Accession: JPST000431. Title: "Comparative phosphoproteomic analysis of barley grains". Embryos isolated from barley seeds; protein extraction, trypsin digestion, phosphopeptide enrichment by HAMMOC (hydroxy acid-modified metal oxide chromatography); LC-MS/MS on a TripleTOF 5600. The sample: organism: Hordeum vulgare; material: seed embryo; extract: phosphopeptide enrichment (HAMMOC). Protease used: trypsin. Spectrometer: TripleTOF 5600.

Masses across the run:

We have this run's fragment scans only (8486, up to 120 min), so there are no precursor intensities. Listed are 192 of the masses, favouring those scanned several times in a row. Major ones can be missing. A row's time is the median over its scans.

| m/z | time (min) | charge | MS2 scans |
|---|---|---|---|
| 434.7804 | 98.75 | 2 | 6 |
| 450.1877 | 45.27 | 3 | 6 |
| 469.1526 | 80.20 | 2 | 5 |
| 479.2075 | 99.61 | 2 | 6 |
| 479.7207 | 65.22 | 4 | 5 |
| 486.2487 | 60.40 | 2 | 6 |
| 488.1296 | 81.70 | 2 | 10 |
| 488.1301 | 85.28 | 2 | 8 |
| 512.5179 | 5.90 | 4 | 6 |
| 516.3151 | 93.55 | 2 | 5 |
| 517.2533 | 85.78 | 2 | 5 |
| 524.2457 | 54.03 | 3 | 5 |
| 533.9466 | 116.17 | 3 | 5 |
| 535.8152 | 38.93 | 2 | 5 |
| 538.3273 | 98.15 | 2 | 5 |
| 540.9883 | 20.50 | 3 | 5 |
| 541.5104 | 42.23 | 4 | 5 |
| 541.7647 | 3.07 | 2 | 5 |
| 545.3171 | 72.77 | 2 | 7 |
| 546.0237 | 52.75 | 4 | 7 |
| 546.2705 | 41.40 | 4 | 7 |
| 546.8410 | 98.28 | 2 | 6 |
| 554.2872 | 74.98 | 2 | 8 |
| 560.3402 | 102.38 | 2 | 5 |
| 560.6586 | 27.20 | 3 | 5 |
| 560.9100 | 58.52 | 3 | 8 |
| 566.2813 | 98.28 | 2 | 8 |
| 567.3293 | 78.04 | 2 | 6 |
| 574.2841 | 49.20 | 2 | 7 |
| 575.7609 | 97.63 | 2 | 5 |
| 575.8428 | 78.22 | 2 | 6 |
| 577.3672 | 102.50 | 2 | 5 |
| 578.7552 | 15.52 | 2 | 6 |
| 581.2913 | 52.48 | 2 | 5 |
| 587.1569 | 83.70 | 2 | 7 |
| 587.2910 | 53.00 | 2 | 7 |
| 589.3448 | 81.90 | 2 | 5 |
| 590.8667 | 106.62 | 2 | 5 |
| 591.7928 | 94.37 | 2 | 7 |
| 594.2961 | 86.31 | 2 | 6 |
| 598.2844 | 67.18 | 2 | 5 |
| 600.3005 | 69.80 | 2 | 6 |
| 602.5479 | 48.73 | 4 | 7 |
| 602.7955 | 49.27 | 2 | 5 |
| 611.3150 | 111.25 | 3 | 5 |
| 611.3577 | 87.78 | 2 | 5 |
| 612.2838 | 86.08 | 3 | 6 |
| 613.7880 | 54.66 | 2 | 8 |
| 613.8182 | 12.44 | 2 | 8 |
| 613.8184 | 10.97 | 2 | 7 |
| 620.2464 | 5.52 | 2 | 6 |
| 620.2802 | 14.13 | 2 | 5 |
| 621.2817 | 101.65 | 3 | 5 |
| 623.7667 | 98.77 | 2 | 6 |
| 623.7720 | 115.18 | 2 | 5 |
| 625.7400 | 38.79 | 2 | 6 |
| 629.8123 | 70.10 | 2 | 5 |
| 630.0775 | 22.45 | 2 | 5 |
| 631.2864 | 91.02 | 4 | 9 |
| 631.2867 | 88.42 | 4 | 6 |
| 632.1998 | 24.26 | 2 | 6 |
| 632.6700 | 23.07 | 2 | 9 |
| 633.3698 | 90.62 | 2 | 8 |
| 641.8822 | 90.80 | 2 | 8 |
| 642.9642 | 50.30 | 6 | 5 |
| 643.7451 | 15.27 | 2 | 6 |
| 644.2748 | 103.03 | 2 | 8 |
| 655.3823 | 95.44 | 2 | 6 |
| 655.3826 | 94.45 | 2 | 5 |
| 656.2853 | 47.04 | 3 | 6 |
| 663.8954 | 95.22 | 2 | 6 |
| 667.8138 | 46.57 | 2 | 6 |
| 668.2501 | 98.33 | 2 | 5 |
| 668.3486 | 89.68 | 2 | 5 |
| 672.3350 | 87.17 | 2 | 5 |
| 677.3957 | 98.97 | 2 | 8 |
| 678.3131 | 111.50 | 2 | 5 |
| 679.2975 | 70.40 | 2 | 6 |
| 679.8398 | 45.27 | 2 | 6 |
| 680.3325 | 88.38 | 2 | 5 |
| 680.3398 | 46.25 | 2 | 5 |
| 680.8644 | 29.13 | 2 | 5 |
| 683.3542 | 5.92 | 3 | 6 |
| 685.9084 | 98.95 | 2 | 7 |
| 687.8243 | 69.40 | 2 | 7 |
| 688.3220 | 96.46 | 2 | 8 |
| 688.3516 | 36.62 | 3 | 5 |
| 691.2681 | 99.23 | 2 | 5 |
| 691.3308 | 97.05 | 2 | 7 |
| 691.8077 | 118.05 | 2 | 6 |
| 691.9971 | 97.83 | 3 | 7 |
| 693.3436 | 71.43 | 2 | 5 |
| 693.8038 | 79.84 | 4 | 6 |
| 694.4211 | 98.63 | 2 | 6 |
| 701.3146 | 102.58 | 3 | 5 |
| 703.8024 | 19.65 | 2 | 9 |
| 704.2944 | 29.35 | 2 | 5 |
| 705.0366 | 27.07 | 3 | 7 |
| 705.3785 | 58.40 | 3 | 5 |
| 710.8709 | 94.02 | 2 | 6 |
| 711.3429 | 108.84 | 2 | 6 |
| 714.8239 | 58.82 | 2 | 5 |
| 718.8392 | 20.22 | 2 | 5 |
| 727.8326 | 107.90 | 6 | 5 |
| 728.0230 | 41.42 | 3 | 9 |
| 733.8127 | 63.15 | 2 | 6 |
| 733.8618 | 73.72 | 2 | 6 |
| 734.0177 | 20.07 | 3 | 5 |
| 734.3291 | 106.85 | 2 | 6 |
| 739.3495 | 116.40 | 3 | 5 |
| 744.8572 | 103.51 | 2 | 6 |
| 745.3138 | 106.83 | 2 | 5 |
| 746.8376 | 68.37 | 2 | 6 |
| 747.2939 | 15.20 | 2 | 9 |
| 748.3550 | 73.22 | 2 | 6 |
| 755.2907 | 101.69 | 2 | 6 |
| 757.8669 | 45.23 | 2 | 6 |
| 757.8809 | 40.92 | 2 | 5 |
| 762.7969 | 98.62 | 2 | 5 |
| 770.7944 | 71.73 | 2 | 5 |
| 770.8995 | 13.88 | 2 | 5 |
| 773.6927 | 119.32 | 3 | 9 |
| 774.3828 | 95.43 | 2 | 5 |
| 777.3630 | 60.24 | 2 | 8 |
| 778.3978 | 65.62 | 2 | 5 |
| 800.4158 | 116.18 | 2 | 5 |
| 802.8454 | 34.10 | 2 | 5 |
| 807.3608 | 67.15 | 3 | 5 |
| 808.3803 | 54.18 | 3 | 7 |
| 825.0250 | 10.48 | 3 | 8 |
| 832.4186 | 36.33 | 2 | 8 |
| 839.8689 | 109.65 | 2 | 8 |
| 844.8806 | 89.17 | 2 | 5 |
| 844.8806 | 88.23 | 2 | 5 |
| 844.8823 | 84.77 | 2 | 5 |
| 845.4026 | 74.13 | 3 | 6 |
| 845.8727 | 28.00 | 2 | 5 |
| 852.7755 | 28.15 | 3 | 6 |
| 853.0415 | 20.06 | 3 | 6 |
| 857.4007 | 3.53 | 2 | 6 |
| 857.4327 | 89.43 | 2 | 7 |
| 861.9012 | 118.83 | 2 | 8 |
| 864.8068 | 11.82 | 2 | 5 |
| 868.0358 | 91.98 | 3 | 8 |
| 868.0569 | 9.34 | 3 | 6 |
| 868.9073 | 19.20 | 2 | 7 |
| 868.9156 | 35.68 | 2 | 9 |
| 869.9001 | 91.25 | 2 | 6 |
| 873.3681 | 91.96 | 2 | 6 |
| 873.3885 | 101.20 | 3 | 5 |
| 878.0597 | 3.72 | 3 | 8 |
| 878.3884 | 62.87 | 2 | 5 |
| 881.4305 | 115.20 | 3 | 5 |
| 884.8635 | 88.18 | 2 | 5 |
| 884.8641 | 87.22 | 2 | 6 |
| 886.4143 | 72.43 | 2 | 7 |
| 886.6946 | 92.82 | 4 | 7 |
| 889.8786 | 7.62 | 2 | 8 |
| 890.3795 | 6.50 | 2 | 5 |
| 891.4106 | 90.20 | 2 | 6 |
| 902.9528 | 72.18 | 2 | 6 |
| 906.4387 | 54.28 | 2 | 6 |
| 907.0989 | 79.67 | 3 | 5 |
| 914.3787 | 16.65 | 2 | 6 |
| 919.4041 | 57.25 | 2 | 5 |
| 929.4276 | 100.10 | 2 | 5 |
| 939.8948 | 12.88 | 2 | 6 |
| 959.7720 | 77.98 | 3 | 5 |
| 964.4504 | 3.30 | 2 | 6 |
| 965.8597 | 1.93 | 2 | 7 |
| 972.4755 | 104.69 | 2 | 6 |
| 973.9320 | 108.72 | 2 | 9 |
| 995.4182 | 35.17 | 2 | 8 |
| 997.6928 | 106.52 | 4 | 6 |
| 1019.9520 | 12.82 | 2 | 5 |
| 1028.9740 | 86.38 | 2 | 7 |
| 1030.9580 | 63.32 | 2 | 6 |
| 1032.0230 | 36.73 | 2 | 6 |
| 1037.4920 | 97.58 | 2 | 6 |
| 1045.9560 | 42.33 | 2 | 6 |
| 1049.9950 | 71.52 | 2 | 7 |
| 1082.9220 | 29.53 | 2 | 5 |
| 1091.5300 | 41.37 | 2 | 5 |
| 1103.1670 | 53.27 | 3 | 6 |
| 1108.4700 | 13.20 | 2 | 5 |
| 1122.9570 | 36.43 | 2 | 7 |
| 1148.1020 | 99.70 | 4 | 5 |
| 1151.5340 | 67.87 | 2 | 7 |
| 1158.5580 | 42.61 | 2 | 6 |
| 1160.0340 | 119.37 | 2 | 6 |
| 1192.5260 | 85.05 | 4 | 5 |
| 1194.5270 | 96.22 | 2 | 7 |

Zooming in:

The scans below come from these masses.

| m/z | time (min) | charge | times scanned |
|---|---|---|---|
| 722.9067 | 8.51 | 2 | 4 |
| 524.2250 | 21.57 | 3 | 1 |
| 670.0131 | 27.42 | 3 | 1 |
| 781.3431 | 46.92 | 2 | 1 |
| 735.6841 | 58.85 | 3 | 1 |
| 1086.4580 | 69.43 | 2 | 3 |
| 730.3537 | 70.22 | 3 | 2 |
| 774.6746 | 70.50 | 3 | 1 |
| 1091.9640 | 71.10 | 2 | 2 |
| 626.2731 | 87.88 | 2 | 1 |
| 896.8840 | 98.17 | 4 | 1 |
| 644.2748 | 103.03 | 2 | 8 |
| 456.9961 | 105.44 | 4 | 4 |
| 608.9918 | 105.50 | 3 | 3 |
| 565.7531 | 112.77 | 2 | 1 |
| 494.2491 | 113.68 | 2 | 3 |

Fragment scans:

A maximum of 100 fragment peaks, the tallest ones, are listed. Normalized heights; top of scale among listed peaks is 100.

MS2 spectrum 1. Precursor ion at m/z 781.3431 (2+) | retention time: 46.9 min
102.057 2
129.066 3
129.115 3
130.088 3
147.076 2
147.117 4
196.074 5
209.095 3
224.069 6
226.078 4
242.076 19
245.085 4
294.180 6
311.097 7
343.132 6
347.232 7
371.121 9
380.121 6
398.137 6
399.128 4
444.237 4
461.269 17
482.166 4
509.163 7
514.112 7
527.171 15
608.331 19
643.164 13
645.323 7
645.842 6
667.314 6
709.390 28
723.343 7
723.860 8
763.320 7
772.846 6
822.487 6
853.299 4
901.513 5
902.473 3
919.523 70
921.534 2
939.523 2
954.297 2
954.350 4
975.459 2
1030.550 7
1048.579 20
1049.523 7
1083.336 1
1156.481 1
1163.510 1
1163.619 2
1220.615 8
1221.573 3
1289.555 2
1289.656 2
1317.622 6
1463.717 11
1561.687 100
Fragment assignments: 130.088 -> y1-NH3+; 147.076 -> a2+; 347.232 -> y3+; 444.237 -> y4-NH3+; 461.269 -> y4+; 514.112 -> b5+; 608.331 -> y5+; 643.164 -> b6+; 645.323 -> y12-H3PO4++; 709.390 -> y6+; 822.487 -> y7+; 853.299 -> b8+; 901.513 -> y8-H2O+; 919.523 -> y8+; 954.350 -> b9+; 1030.550 -> y9-H2O+; 1048.579 -> y9+; 1220.615 -> y11+; 1289.656 -> y12-H3PO4+; 1317.622 -> b13-H3PO4+; 1561.687 -> prec+
ID: SSS[Phospho]GDEPLTFNSLK
Confidence: probable, 85%
Competing matches: SS[Phospho]SGDEPLTFNSLK - unlikely, 5%; S[Phospho]SSGDEPLTFNSLK - unlikely, 5%
Same sequence; the site is what is uncertain.

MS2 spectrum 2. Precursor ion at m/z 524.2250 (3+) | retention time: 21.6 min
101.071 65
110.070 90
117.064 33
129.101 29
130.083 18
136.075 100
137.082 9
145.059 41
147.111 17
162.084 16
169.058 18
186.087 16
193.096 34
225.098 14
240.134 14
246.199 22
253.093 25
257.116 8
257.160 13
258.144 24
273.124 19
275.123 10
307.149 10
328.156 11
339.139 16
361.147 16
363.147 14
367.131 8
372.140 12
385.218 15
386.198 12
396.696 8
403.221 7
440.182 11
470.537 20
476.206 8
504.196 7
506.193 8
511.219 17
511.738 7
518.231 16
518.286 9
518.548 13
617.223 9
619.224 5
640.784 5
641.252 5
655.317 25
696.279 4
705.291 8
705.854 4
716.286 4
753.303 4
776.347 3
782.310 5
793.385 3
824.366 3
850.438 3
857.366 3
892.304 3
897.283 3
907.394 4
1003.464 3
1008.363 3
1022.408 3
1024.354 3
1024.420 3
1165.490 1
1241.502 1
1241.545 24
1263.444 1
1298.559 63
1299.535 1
Fragment assignments: 101.071 -> imm Q; 110.070 -> imm H; 117.064 -> a2+; 129.101 -> y1-H2O+; 136.075 -> imm Y; 145.059 -> b2+; 147.111 -> y1+; 186.087 -> GQ internal; 225.098 -> DH-CO internal; 253.093 -> DH internal; 257.160 -> y2-H2O+; 258.144 -> y2-NH3+; 273.124 -> b3+; 275.123 -> HH internal; 328.156 -> y5++; 385.218 -> y3-H2O+; 386.198 -> y3-NH3+; 396.696 -> y6++; 476.206 -> y13+++; 511.219 -> y9++; 518.231 -> prec-H2O+++; 518.548 -> prec-NH3+++; 640.784 -> y12-H2O++; 655.317 -> y5+; 705.291 -> y13-NH3++; 907.394 -> y7+; 1241.545 -> y11+; 1298.559 -> y12+
ID: SGQGGYGGDHHDQQK
Confidence: confident, 99%

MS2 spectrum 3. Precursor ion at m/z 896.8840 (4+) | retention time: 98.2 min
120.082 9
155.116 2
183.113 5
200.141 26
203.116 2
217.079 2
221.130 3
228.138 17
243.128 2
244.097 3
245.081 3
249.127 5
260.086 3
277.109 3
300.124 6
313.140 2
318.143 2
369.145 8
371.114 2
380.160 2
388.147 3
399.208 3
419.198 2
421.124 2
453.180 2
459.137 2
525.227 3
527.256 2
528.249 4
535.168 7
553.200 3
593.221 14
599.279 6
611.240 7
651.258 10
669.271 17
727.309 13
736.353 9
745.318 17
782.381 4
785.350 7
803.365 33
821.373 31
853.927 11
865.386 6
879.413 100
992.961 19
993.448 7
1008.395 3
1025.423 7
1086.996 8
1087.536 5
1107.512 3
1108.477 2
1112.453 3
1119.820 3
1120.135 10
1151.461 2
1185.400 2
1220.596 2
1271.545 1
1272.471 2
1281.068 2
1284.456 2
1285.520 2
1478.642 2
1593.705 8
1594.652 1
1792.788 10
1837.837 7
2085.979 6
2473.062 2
Fragment assignments: 120.082 -> imm F; 200.141 -> a2+; 228.138 -> b2+; 260.086 -> SGD internal; 380.160 -> TFM internal; 388.147 -> SGDQ internal; 399.208 -> y3+; 527.256 -> b5+; 528.249 -> y4+; 599.279 -> y5+; 736.353 -> y6+; 865.386 -> y7+; 992.961 -> y16++; 1086.996 -> y18++; 1107.512 -> y9+; 1108.477 -> b29+++; 1119.820 -> y29+++; 1151.461 -> b11-H2O+; 1220.596 -> y10+; 1271.545 -> y22-H2O++; 1284.456 -> b12+; 1593.705 -> y13+; 1837.837 -> y15+; 2085.979 -> y17+; 2473.062 -> y21+
ID: NLPSDS[Phospho]PSFSGDQSTFMLDEELELEHAEHSR
Confidence: possible, 50%
Competing matches: NLPSDSPSFS[Phospho]GDQSTFMLDEELELEHAEHSR - unlikely, 25%; NLPS[Phospho]DSPSFSGDQSTFMLDEELELEHAEHSR - unlikely, 10%; NLPSDSPS[Phospho]FSGDQSTFMLDEELELEHAEHSR - unlikely, 10%
Same sequence; the site is what is uncertain.

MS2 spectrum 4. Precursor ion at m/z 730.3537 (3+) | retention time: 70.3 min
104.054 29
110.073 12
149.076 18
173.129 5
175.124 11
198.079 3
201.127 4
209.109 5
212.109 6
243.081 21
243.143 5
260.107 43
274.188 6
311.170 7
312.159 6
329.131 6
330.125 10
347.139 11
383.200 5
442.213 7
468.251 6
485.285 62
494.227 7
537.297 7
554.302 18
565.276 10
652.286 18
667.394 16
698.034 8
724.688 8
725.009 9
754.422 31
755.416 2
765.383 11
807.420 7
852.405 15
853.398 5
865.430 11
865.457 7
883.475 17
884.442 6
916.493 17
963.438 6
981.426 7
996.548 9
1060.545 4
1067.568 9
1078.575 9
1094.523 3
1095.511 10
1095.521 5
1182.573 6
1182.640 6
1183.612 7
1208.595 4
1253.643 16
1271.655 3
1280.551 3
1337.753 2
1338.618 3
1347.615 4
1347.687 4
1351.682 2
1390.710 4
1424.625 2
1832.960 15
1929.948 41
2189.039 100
Fragment assignments: 104.054 -> imm M; 110.073 -> imm H; 243.081 -> b2-NH3+; 243.143 -> y4++; 260.107 -> b2+; 274.188 -> y2+; 311.170 -> PNV internal; 329.131 -> b3-H2O+; 347.139 -> b3+; 442.213 -> b4-H2O+; 468.251 -> y4-NH3+; 485.285 -> y4+; 554.302 -> y5-H3PO4+; 652.286 -> y5+; 667.394 -> y6-H3PO4+; 724.688 -> prec-NH3+++; 754.422 -> y7-H3PO4+; 852.405 -> y7+; 865.430 -> y16++; 883.475 -> y8-H3PO4+; 916.493 -> y18-H3PO4++; 963.438 -> y8-H2O+; 981.426 -> y8+; 996.548 -> y9-H3PO4+; 1067.568 -> y10-H3PO4+; 1094.523 -> y9+; 1095.521 -> b11+; 1208.595 -> b12+; 1253.643 -> y12-H3PO4+; 1390.710 -> y13-H3PO4+; 1929.948 -> y18+; 2189.039 -> prec+
ID: MQSLAGLHADALESLS[Phospho]PNVR
Confidence: confident, 99%

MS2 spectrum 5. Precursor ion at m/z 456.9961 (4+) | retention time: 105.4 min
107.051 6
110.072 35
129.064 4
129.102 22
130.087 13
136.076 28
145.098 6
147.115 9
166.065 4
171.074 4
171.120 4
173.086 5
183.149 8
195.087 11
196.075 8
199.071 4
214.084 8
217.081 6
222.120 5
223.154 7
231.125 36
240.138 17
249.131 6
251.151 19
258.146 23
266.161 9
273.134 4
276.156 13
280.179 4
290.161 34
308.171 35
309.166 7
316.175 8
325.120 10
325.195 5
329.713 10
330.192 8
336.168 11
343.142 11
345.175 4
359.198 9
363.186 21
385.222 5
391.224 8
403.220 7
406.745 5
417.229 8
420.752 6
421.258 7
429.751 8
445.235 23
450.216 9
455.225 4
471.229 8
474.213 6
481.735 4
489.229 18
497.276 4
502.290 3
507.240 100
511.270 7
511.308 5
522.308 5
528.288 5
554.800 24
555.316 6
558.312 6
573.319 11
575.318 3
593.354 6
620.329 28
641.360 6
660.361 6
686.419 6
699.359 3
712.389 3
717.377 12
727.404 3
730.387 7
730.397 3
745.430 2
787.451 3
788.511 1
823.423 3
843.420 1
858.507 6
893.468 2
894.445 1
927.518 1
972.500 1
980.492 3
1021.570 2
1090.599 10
Fragment assignments: 110.072 -> imm H; 129.102 -> y1-H2O+; 130.087 -> y1-NH3+; 136.076 -> imm Y; 147.115 -> y1+; 195.087 -> HG internal; 199.071 -> SE-H2O internal; 217.081 -> SE internal; 223.154 -> IH-CO internal; 249.131 -> b2-NH3+; 251.151 -> IH internal; 258.146 -> y2-H2O+; 266.161 -> b2+; 276.156 -> y2+; 308.171 -> HGI internal; 345.175 -> y3-H2O+; 359.198 -> y7++; 363.186 -> y3+; 385.222 -> b7-H2O++; 420.752 -> b8-H2O++; 421.258 -> GIHI internal; 429.751 -> b8++; 450.216 -> y4+; 489.229 -> y5-H2O+; 507.240 -> y5+; 554.800 -> b10++; 555.316 -> b5-H2O+; 573.319 -> b5+; 620.329 -> y6+; 686.419 -> b6+; 699.359 -> y7-H2O+; 717.377 -> y7+; 787.451 -> b7+; 858.507 -> b8+; 1021.570 -> b9+; 1090.599 -> b10-H2O+
ID: KHGIHITAYSPLGSSEK
Confidence: confident, 99%

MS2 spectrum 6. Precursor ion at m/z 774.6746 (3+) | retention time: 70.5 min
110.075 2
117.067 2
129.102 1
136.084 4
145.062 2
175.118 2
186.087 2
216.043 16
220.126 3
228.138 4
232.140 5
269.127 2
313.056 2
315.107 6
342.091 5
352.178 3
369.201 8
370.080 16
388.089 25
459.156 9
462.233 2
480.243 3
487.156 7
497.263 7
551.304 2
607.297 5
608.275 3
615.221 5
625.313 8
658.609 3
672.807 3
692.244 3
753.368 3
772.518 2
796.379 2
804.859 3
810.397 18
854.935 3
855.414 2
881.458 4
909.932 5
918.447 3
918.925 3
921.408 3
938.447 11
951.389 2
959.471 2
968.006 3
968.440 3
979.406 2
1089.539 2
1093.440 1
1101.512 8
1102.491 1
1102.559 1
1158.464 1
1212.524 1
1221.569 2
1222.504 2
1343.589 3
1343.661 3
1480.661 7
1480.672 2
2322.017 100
Fragment assignments: 117.067 -> a2+; 145.062 -> b2+; 175.118 -> y1+; 186.087 -> GAG internal; 216.043 -> imm Y(ph); 232.140 -> y2+; 352.178 -> y3-NH3+; 369.201 -> y3+; 370.080 -> b3-H2O+; 388.089 -> b3+; 487.156 -> b4+; 497.263 -> y4+; 615.221 -> b5+; 625.313 -> y5+; 753.368 -> y6+; 804.859 -> y15++; 810.397 -> y7+; 909.932 -> y17-NH3++; 918.447 -> y17++; 938.447 -> y9+; 959.471 -> y18-NH3++; 979.406 -> b8+; 1093.440 -> b10+; 1101.512 -> y10+; 1480.672 -> y14+; 2322.017 -> prec+
ID: GSY[Phospho]VQVQHGGQYGAGQQQHGR
Confidence: confident, 99%

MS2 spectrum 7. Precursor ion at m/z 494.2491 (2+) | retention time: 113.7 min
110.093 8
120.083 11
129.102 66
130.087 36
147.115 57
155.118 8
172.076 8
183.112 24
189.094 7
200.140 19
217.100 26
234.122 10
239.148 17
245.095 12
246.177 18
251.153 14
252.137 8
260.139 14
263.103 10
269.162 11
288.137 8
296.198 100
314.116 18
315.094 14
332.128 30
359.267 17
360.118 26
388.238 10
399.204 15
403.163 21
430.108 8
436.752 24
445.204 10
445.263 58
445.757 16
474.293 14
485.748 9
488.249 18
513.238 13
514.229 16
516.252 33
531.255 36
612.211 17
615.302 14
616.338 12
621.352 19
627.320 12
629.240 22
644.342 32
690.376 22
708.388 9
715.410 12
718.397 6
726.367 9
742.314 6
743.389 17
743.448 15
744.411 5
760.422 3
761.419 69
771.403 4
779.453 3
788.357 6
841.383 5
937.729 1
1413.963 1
Fragment assignments: 120.083 -> imm F; 129.102 -> y1-H2O+; 130.087 -> y1-NH3+; 147.115 -> y1+; 183.112 -> b2-NH3+; 200.140 -> b2+; 246.177 -> y2+; 263.103 -> FD internal; 269.162 -> b3-H3PO4+; 359.267 -> y3+; 445.263 -> prec-H3PO4++; 474.293 -> y4+; 531.255 -> b5-H3PO4+; 612.211 -> b5-NH3+; 621.352 -> y5+; 629.240 -> b5+; 644.342 -> b6-H3PO4+; 690.376 -> y6-H3PO4+; 742.314 -> b6+; 761.419 -> y7-H3PO4+; 788.357 -> y6+; 841.383 -> b7+
ID: KAS[Phospho]FDLVK
Confidence: confident, 99%

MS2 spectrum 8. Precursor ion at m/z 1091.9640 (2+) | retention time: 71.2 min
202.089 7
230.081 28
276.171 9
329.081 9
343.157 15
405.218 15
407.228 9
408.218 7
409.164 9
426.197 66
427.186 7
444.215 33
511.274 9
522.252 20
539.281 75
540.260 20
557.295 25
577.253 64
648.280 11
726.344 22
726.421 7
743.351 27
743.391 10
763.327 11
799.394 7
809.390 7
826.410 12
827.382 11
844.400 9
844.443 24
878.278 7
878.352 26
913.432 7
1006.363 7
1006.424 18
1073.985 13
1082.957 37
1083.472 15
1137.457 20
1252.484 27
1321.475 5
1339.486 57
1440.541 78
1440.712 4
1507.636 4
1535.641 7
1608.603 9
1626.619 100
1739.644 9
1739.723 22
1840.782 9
Fragment assignments: 230.081 -> b2+; 276.171 -> y2+; 343.157 -> b3+; 405.218 -> y3+; 426.197 -> b4-H2O+; 427.186 -> b4-NH3+; 444.215 -> b4+; 539.281 -> b5-H2O+; 540.260 -> b5-NH3+; 557.295 -> b5+; 577.253 -> y5+; 726.344 -> b6-NH3+; 743.391 -> b6+; 763.327 -> y7+; 826.410 -> b7-H2O+; 827.382 -> b7-NH3+; 878.352 -> y8+; 913.432 -> b8-H2O+; 1006.424 -> y9+; 1082.957 -> prec-H2O++; 1083.472 -> prec-NH3++; 1137.457 -> y10+; 1252.484 -> y11+; 1321.475 -> y12-H2O+; 1339.486 -> y12+; 1440.541 -> y13+; 1507.636 -> a13+; 1535.641 -> b13+; 1608.603 -> y14-H2O+; 1626.619 -> y14+; 1739.723 -> y15+; 1840.782 -> y16+
ID: DNLTLWTSDMQDDAGDETR
Confidence: confident, 99%

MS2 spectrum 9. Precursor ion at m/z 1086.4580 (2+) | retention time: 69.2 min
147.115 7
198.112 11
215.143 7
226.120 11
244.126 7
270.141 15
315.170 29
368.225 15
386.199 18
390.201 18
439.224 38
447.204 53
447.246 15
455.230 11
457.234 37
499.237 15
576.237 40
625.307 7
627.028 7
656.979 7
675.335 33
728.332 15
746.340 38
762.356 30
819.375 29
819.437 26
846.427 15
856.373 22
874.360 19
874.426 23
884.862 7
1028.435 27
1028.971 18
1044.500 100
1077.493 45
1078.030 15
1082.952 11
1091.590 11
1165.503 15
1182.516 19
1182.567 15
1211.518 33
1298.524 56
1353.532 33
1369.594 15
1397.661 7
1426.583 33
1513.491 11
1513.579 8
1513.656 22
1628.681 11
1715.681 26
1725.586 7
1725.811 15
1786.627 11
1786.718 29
Fragment assignments: 147.115 -> y1+; 226.120 -> b3-H2O+; 244.126 -> b3+; 315.170 -> b4+; 386.199 -> b5+; 390.201 -> y4+; 439.224 -> b6-H2O+; 457.234 -> b6+; 675.335 -> y7+; 728.332 -> b9-H2O+; 746.340 -> b9+; 762.356 -> y8+; 819.375 -> y9+; 856.373 -> b11-H2O+; 884.862 -> y19-H2O++; 1044.500 -> y11+; 1211.518 -> y12+; 1298.524 -> y13+; 1353.532 -> b15+; 1426.583 -> y15+; 1715.681 -> y18+; 1786.718 -> y19+
ID: ATAAAASDSGASS[Phospho]PQGSVEGGGEK
Confidence: probable, 90%
Competing matches: ATAAAASDSGAS[Phospho]SPQGSVEGGGEK - unlikely, 5%
Same sequence; the site is what is uncertain.

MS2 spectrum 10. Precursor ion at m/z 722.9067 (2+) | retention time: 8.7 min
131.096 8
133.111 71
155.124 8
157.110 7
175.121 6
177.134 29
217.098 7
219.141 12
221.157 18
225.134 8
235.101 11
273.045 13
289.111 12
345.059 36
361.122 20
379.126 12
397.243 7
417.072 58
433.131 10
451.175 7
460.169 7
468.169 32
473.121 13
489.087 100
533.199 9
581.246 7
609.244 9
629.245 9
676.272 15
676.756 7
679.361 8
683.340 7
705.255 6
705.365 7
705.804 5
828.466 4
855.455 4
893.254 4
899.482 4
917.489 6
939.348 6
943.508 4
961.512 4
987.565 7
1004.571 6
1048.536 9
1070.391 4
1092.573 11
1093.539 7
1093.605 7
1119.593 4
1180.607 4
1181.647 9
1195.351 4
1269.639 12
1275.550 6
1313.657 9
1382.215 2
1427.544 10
Fragment assignments: none
ID: unassigned

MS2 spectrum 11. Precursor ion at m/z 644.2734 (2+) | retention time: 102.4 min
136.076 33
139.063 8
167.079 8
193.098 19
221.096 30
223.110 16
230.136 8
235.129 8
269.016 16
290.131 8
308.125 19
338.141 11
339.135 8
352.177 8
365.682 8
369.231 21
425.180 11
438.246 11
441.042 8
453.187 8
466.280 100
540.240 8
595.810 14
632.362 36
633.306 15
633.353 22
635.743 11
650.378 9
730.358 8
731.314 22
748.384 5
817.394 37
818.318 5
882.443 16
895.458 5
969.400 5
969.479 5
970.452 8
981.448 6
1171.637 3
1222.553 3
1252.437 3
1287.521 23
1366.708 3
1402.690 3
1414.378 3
Fragment assignments: 136.076 -> imm Y; 193.098 -> a2+; 221.096 -> b2+; 308.125 -> b3+; 369.231 -> y3+; 466.280 -> y4+; 632.362 -> y6-H3PO4+; 882.443 -> y8-H3PO4+; 969.479 -> y9-H3PO4+
ID: GYSYSPS[Phospho]PPPR
Confidence: likely, 70%
Competing matches: GYSYS[Phospho]PSPPPR - unlikely, 20%
Same sequence; the site is what is uncertain.

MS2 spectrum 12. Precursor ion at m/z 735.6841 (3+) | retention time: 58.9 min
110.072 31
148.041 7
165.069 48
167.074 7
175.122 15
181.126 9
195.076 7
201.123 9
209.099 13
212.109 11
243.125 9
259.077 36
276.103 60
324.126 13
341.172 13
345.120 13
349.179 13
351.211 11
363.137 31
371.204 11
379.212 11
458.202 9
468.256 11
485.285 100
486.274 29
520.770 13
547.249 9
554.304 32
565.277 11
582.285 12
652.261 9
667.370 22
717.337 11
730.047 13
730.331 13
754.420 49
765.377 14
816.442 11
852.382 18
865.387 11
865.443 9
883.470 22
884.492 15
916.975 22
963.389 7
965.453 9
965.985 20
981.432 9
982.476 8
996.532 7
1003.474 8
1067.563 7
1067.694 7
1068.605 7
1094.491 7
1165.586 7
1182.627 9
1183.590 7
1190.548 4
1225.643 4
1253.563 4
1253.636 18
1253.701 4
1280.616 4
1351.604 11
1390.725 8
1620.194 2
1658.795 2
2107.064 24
Relative to scan 4, this peptide measures about 15.99 Da heavier. Recurring here: that scan's y4+ and y8+. Moved by the same mass: that scan's b2+ to 276.103, b3+ to 363.137.
Fragment assignments: 110.072 -> imm H; 175.122 -> y1+; 201.123 -> SL internal; 259.077 -> b2-NH3+; 276.103 -> b2+; 345.120 -> b3-H2O+; 363.137 -> b3+; 371.204 -> y3-NH3+; 379.212 -> AGLH internal; 458.202 -> b4-H2O+; 468.256 -> y4-NH3+; 485.285 -> y4+; 547.249 -> b5+; 554.304 -> y5-H3PO4+; 754.420 -> y7-H3PO4+; 765.377 -> y6+; 816.442 -> y16-H3PO4++; 852.382 -> y7+; 883.470 -> y8-H3PO4+; 981.432 -> y8+; 996.532 -> y9-H3PO4+; 1067.563 -> y10-H3PO4+; 1094.491 -> b11-NH3+; 1182.627 -> y11-H3PO4+; 1253.636 -> y12-H3PO4+; 1351.604 -> y12+; 1390.725 -> y13-H3PO4+; 1658.795 -> y15+
ID: M[Oxidation]QSLAGLHADALESLS[Phospho]PNVR
Confidence: confident, 98%

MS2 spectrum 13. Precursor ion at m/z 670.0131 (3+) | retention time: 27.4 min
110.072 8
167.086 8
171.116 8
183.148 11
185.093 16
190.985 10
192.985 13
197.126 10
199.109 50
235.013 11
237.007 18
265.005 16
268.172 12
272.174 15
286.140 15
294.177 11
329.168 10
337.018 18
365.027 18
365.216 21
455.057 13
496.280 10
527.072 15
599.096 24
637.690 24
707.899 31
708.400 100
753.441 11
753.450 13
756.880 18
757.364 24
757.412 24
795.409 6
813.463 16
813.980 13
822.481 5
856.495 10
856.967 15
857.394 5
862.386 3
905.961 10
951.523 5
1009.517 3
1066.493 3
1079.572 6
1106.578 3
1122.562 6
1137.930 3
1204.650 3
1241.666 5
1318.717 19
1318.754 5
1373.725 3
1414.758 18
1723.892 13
Fragment assignments: 171.116 -> a2+; 199.109 -> b2+; 272.174 -> y2+; 286.140 -> b3+; 496.280 -> b5+; 707.899 -> y13-H3PO4++; 753.441 -> y6+; 756.880 -> y13++
ID: TPSPIPPVAVES[Phospho]PVERPR
Confidence: probable, 90%

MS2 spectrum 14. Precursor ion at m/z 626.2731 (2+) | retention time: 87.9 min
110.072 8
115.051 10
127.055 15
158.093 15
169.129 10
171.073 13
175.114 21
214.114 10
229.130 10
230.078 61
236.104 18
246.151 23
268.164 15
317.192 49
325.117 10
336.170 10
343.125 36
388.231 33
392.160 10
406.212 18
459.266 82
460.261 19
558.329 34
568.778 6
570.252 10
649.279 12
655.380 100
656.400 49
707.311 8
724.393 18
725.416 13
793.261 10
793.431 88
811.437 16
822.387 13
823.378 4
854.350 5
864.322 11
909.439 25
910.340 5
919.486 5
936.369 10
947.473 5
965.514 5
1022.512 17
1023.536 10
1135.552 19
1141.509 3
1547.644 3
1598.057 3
Fragment assignments: 115.051 -> GG internal; 158.093 -> y1-NH3+; 229.130 -> y2-NH3+; 230.078 -> GGD internal; 268.164 -> PVA internal; 317.192 -> y3+; 325.117 -> b4-H2O+; 343.125 -> b4+; 388.231 -> y4+; 459.266 -> y5+; 558.329 -> y6+; 655.380 -> y7+; 793.261 -> b8+; 811.437 -> y9-H3PO4+; 822.387 -> y8+; 864.322 -> b9+
ID: [Acetyl]-AGGDSS[Phospho]PVAAAAR
Confidence: probable, 95%

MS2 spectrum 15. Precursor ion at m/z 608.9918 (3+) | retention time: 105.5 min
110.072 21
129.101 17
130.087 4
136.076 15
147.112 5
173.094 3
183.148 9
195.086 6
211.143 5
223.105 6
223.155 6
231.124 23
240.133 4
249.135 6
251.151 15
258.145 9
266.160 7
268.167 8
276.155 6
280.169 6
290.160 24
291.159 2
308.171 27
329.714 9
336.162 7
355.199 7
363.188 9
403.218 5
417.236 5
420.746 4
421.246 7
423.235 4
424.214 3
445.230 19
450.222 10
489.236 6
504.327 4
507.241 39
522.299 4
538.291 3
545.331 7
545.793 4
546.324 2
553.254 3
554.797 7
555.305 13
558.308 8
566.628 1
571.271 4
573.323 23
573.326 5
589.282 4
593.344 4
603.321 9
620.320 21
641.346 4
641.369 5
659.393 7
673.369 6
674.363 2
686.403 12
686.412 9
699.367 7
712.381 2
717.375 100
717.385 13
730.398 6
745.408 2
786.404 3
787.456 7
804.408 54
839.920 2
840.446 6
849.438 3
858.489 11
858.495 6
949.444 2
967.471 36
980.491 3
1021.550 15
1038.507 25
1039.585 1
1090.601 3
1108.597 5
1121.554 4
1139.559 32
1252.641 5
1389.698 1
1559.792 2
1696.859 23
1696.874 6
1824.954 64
The same neutral mass as scan 5, at another charge and at about the same time. The peaks in common include that scan's b10++, y1+, y2+, y3+, y4+, y5+, y6+ and y7+.
Fragment assignments: 110.072 -> imm H; 129.101 -> y1-H2O+; 130.087 -> y1-NH3+; 136.076 -> imm Y; 147.112 -> y1+; 173.094 -> y3-H2O++; 183.148 -> PL-CO internal; 195.086 -> HG internal; 211.143 -> PL internal; 223.155 -> IH-CO internal; 249.135 -> b2-NH3+; 251.151 -> IH internal; 258.145 -> y2-H2O+; 266.160 -> b2+; 268.167 -> PLG internal; 276.155 -> y2+; 308.171 -> HGI internal; 355.199 -> SPLG internal; 363.188 -> y3+; 420.746 -> b8-H2O++; 423.235 -> HITA internal; 445.230 -> HGIH internal; 450.222 -> y4+; 489.236 -> y5-H2O+; 507.241 -> y5+; 545.331 -> a5+; 545.793 -> b10-H2O++; 554.797 -> b10++; 571.271 -> PLGSSE internal; 573.326 -> b5+; 603.321 -> b11++; 620.320 -> y6+; 686.412 -> b6+; 699.367 -> y7-H2O+; 717.375 -> y7+; 786.404 -> y8-H2O+; 787.456 -> b7+; 804.408 -> y8+; 839.920 -> b16++; 858.495 -> b8+; 967.471 -> y9+; 1021.550 -> b9+; 1038.507 -> y10+; 1108.597 -> b10+; 1121.554 -> y11-H2O+; 1139.559 -> y11+; 1252.641 -> y12+; 1389.698 -> y13+; 1559.792 -> y15+; 1696.859 -> y16+; 1824.954 -> prec+
ID: KHGIHITAYSPLGSSEK
Confidence: confident, 99%

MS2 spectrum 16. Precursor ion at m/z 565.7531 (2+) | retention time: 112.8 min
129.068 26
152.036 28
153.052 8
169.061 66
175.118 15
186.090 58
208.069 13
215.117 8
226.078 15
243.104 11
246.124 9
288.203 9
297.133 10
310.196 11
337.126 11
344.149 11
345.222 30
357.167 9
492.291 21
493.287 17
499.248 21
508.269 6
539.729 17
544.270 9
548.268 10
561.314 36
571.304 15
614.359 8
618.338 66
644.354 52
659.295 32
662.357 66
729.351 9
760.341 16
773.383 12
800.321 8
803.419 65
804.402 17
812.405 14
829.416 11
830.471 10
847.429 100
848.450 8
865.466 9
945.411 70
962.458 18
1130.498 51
Fragment assignments: 169.061 -> b2-NH3+; 175.118 -> y1+; 186.090 -> b2+; 215.117 -> a3+; 226.078 -> b3-NH3+; 243.104 -> b3+; 288.203 -> y2+; 345.222 -> y3+; 492.291 -> y4+; 561.314 -> y5-H3PO4+; 659.295 -> y5+; 662.357 -> y6-H3PO4+; 760.341 -> y6+; 847.429 -> y8-H3PO4+; 945.411 -> y8+; 1130.498 -> prec+
ID: GQGQTS[Phospho]FGLR
Confidence: confident, 99%

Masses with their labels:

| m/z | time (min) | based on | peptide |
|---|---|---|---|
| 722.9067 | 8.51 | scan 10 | no label |
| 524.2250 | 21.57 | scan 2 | SGQGGYGGDHHDQQK |
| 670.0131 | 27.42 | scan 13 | TPSPIPPVAVES[Phospho]PVERPR |
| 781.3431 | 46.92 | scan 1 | SSS[Phospho]GDEPLTFNSLK (site uncertain) |
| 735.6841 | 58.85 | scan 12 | M[Oxidation]QSLAGLHADALESLS[Phospho]PNVR |
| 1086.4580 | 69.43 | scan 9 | ATAAAASDSGASS[Phospho]PQGSVEGGGEK (site uncertain) |
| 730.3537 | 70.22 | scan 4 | MQSLAGLHADALESLS[Phospho]PNVR |
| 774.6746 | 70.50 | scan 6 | GSY[Phospho]VQVQHGGQYGAGQQQHGR |
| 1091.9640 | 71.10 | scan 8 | DNLTLWTSDMQDDAGDETR |
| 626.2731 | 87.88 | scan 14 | [Acetyl]-AGGDSS[Phospho]PVAAAAR |
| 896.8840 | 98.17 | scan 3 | NLPSDS[Phospho]PSFSGDQSTFMLDEELELEHAEHSR (site uncertain) |
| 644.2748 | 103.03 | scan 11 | GYSYSPS[Phospho]PPPR (site uncertain) |
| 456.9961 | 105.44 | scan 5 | KHGIHITAYSPLGSSEK |
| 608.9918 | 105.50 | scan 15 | KHGIHITAYSPLGSSEK |
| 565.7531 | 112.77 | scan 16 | GQGQTS[Phospho]FGLR |
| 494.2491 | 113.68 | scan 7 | KAS[Phospho]FDLVK |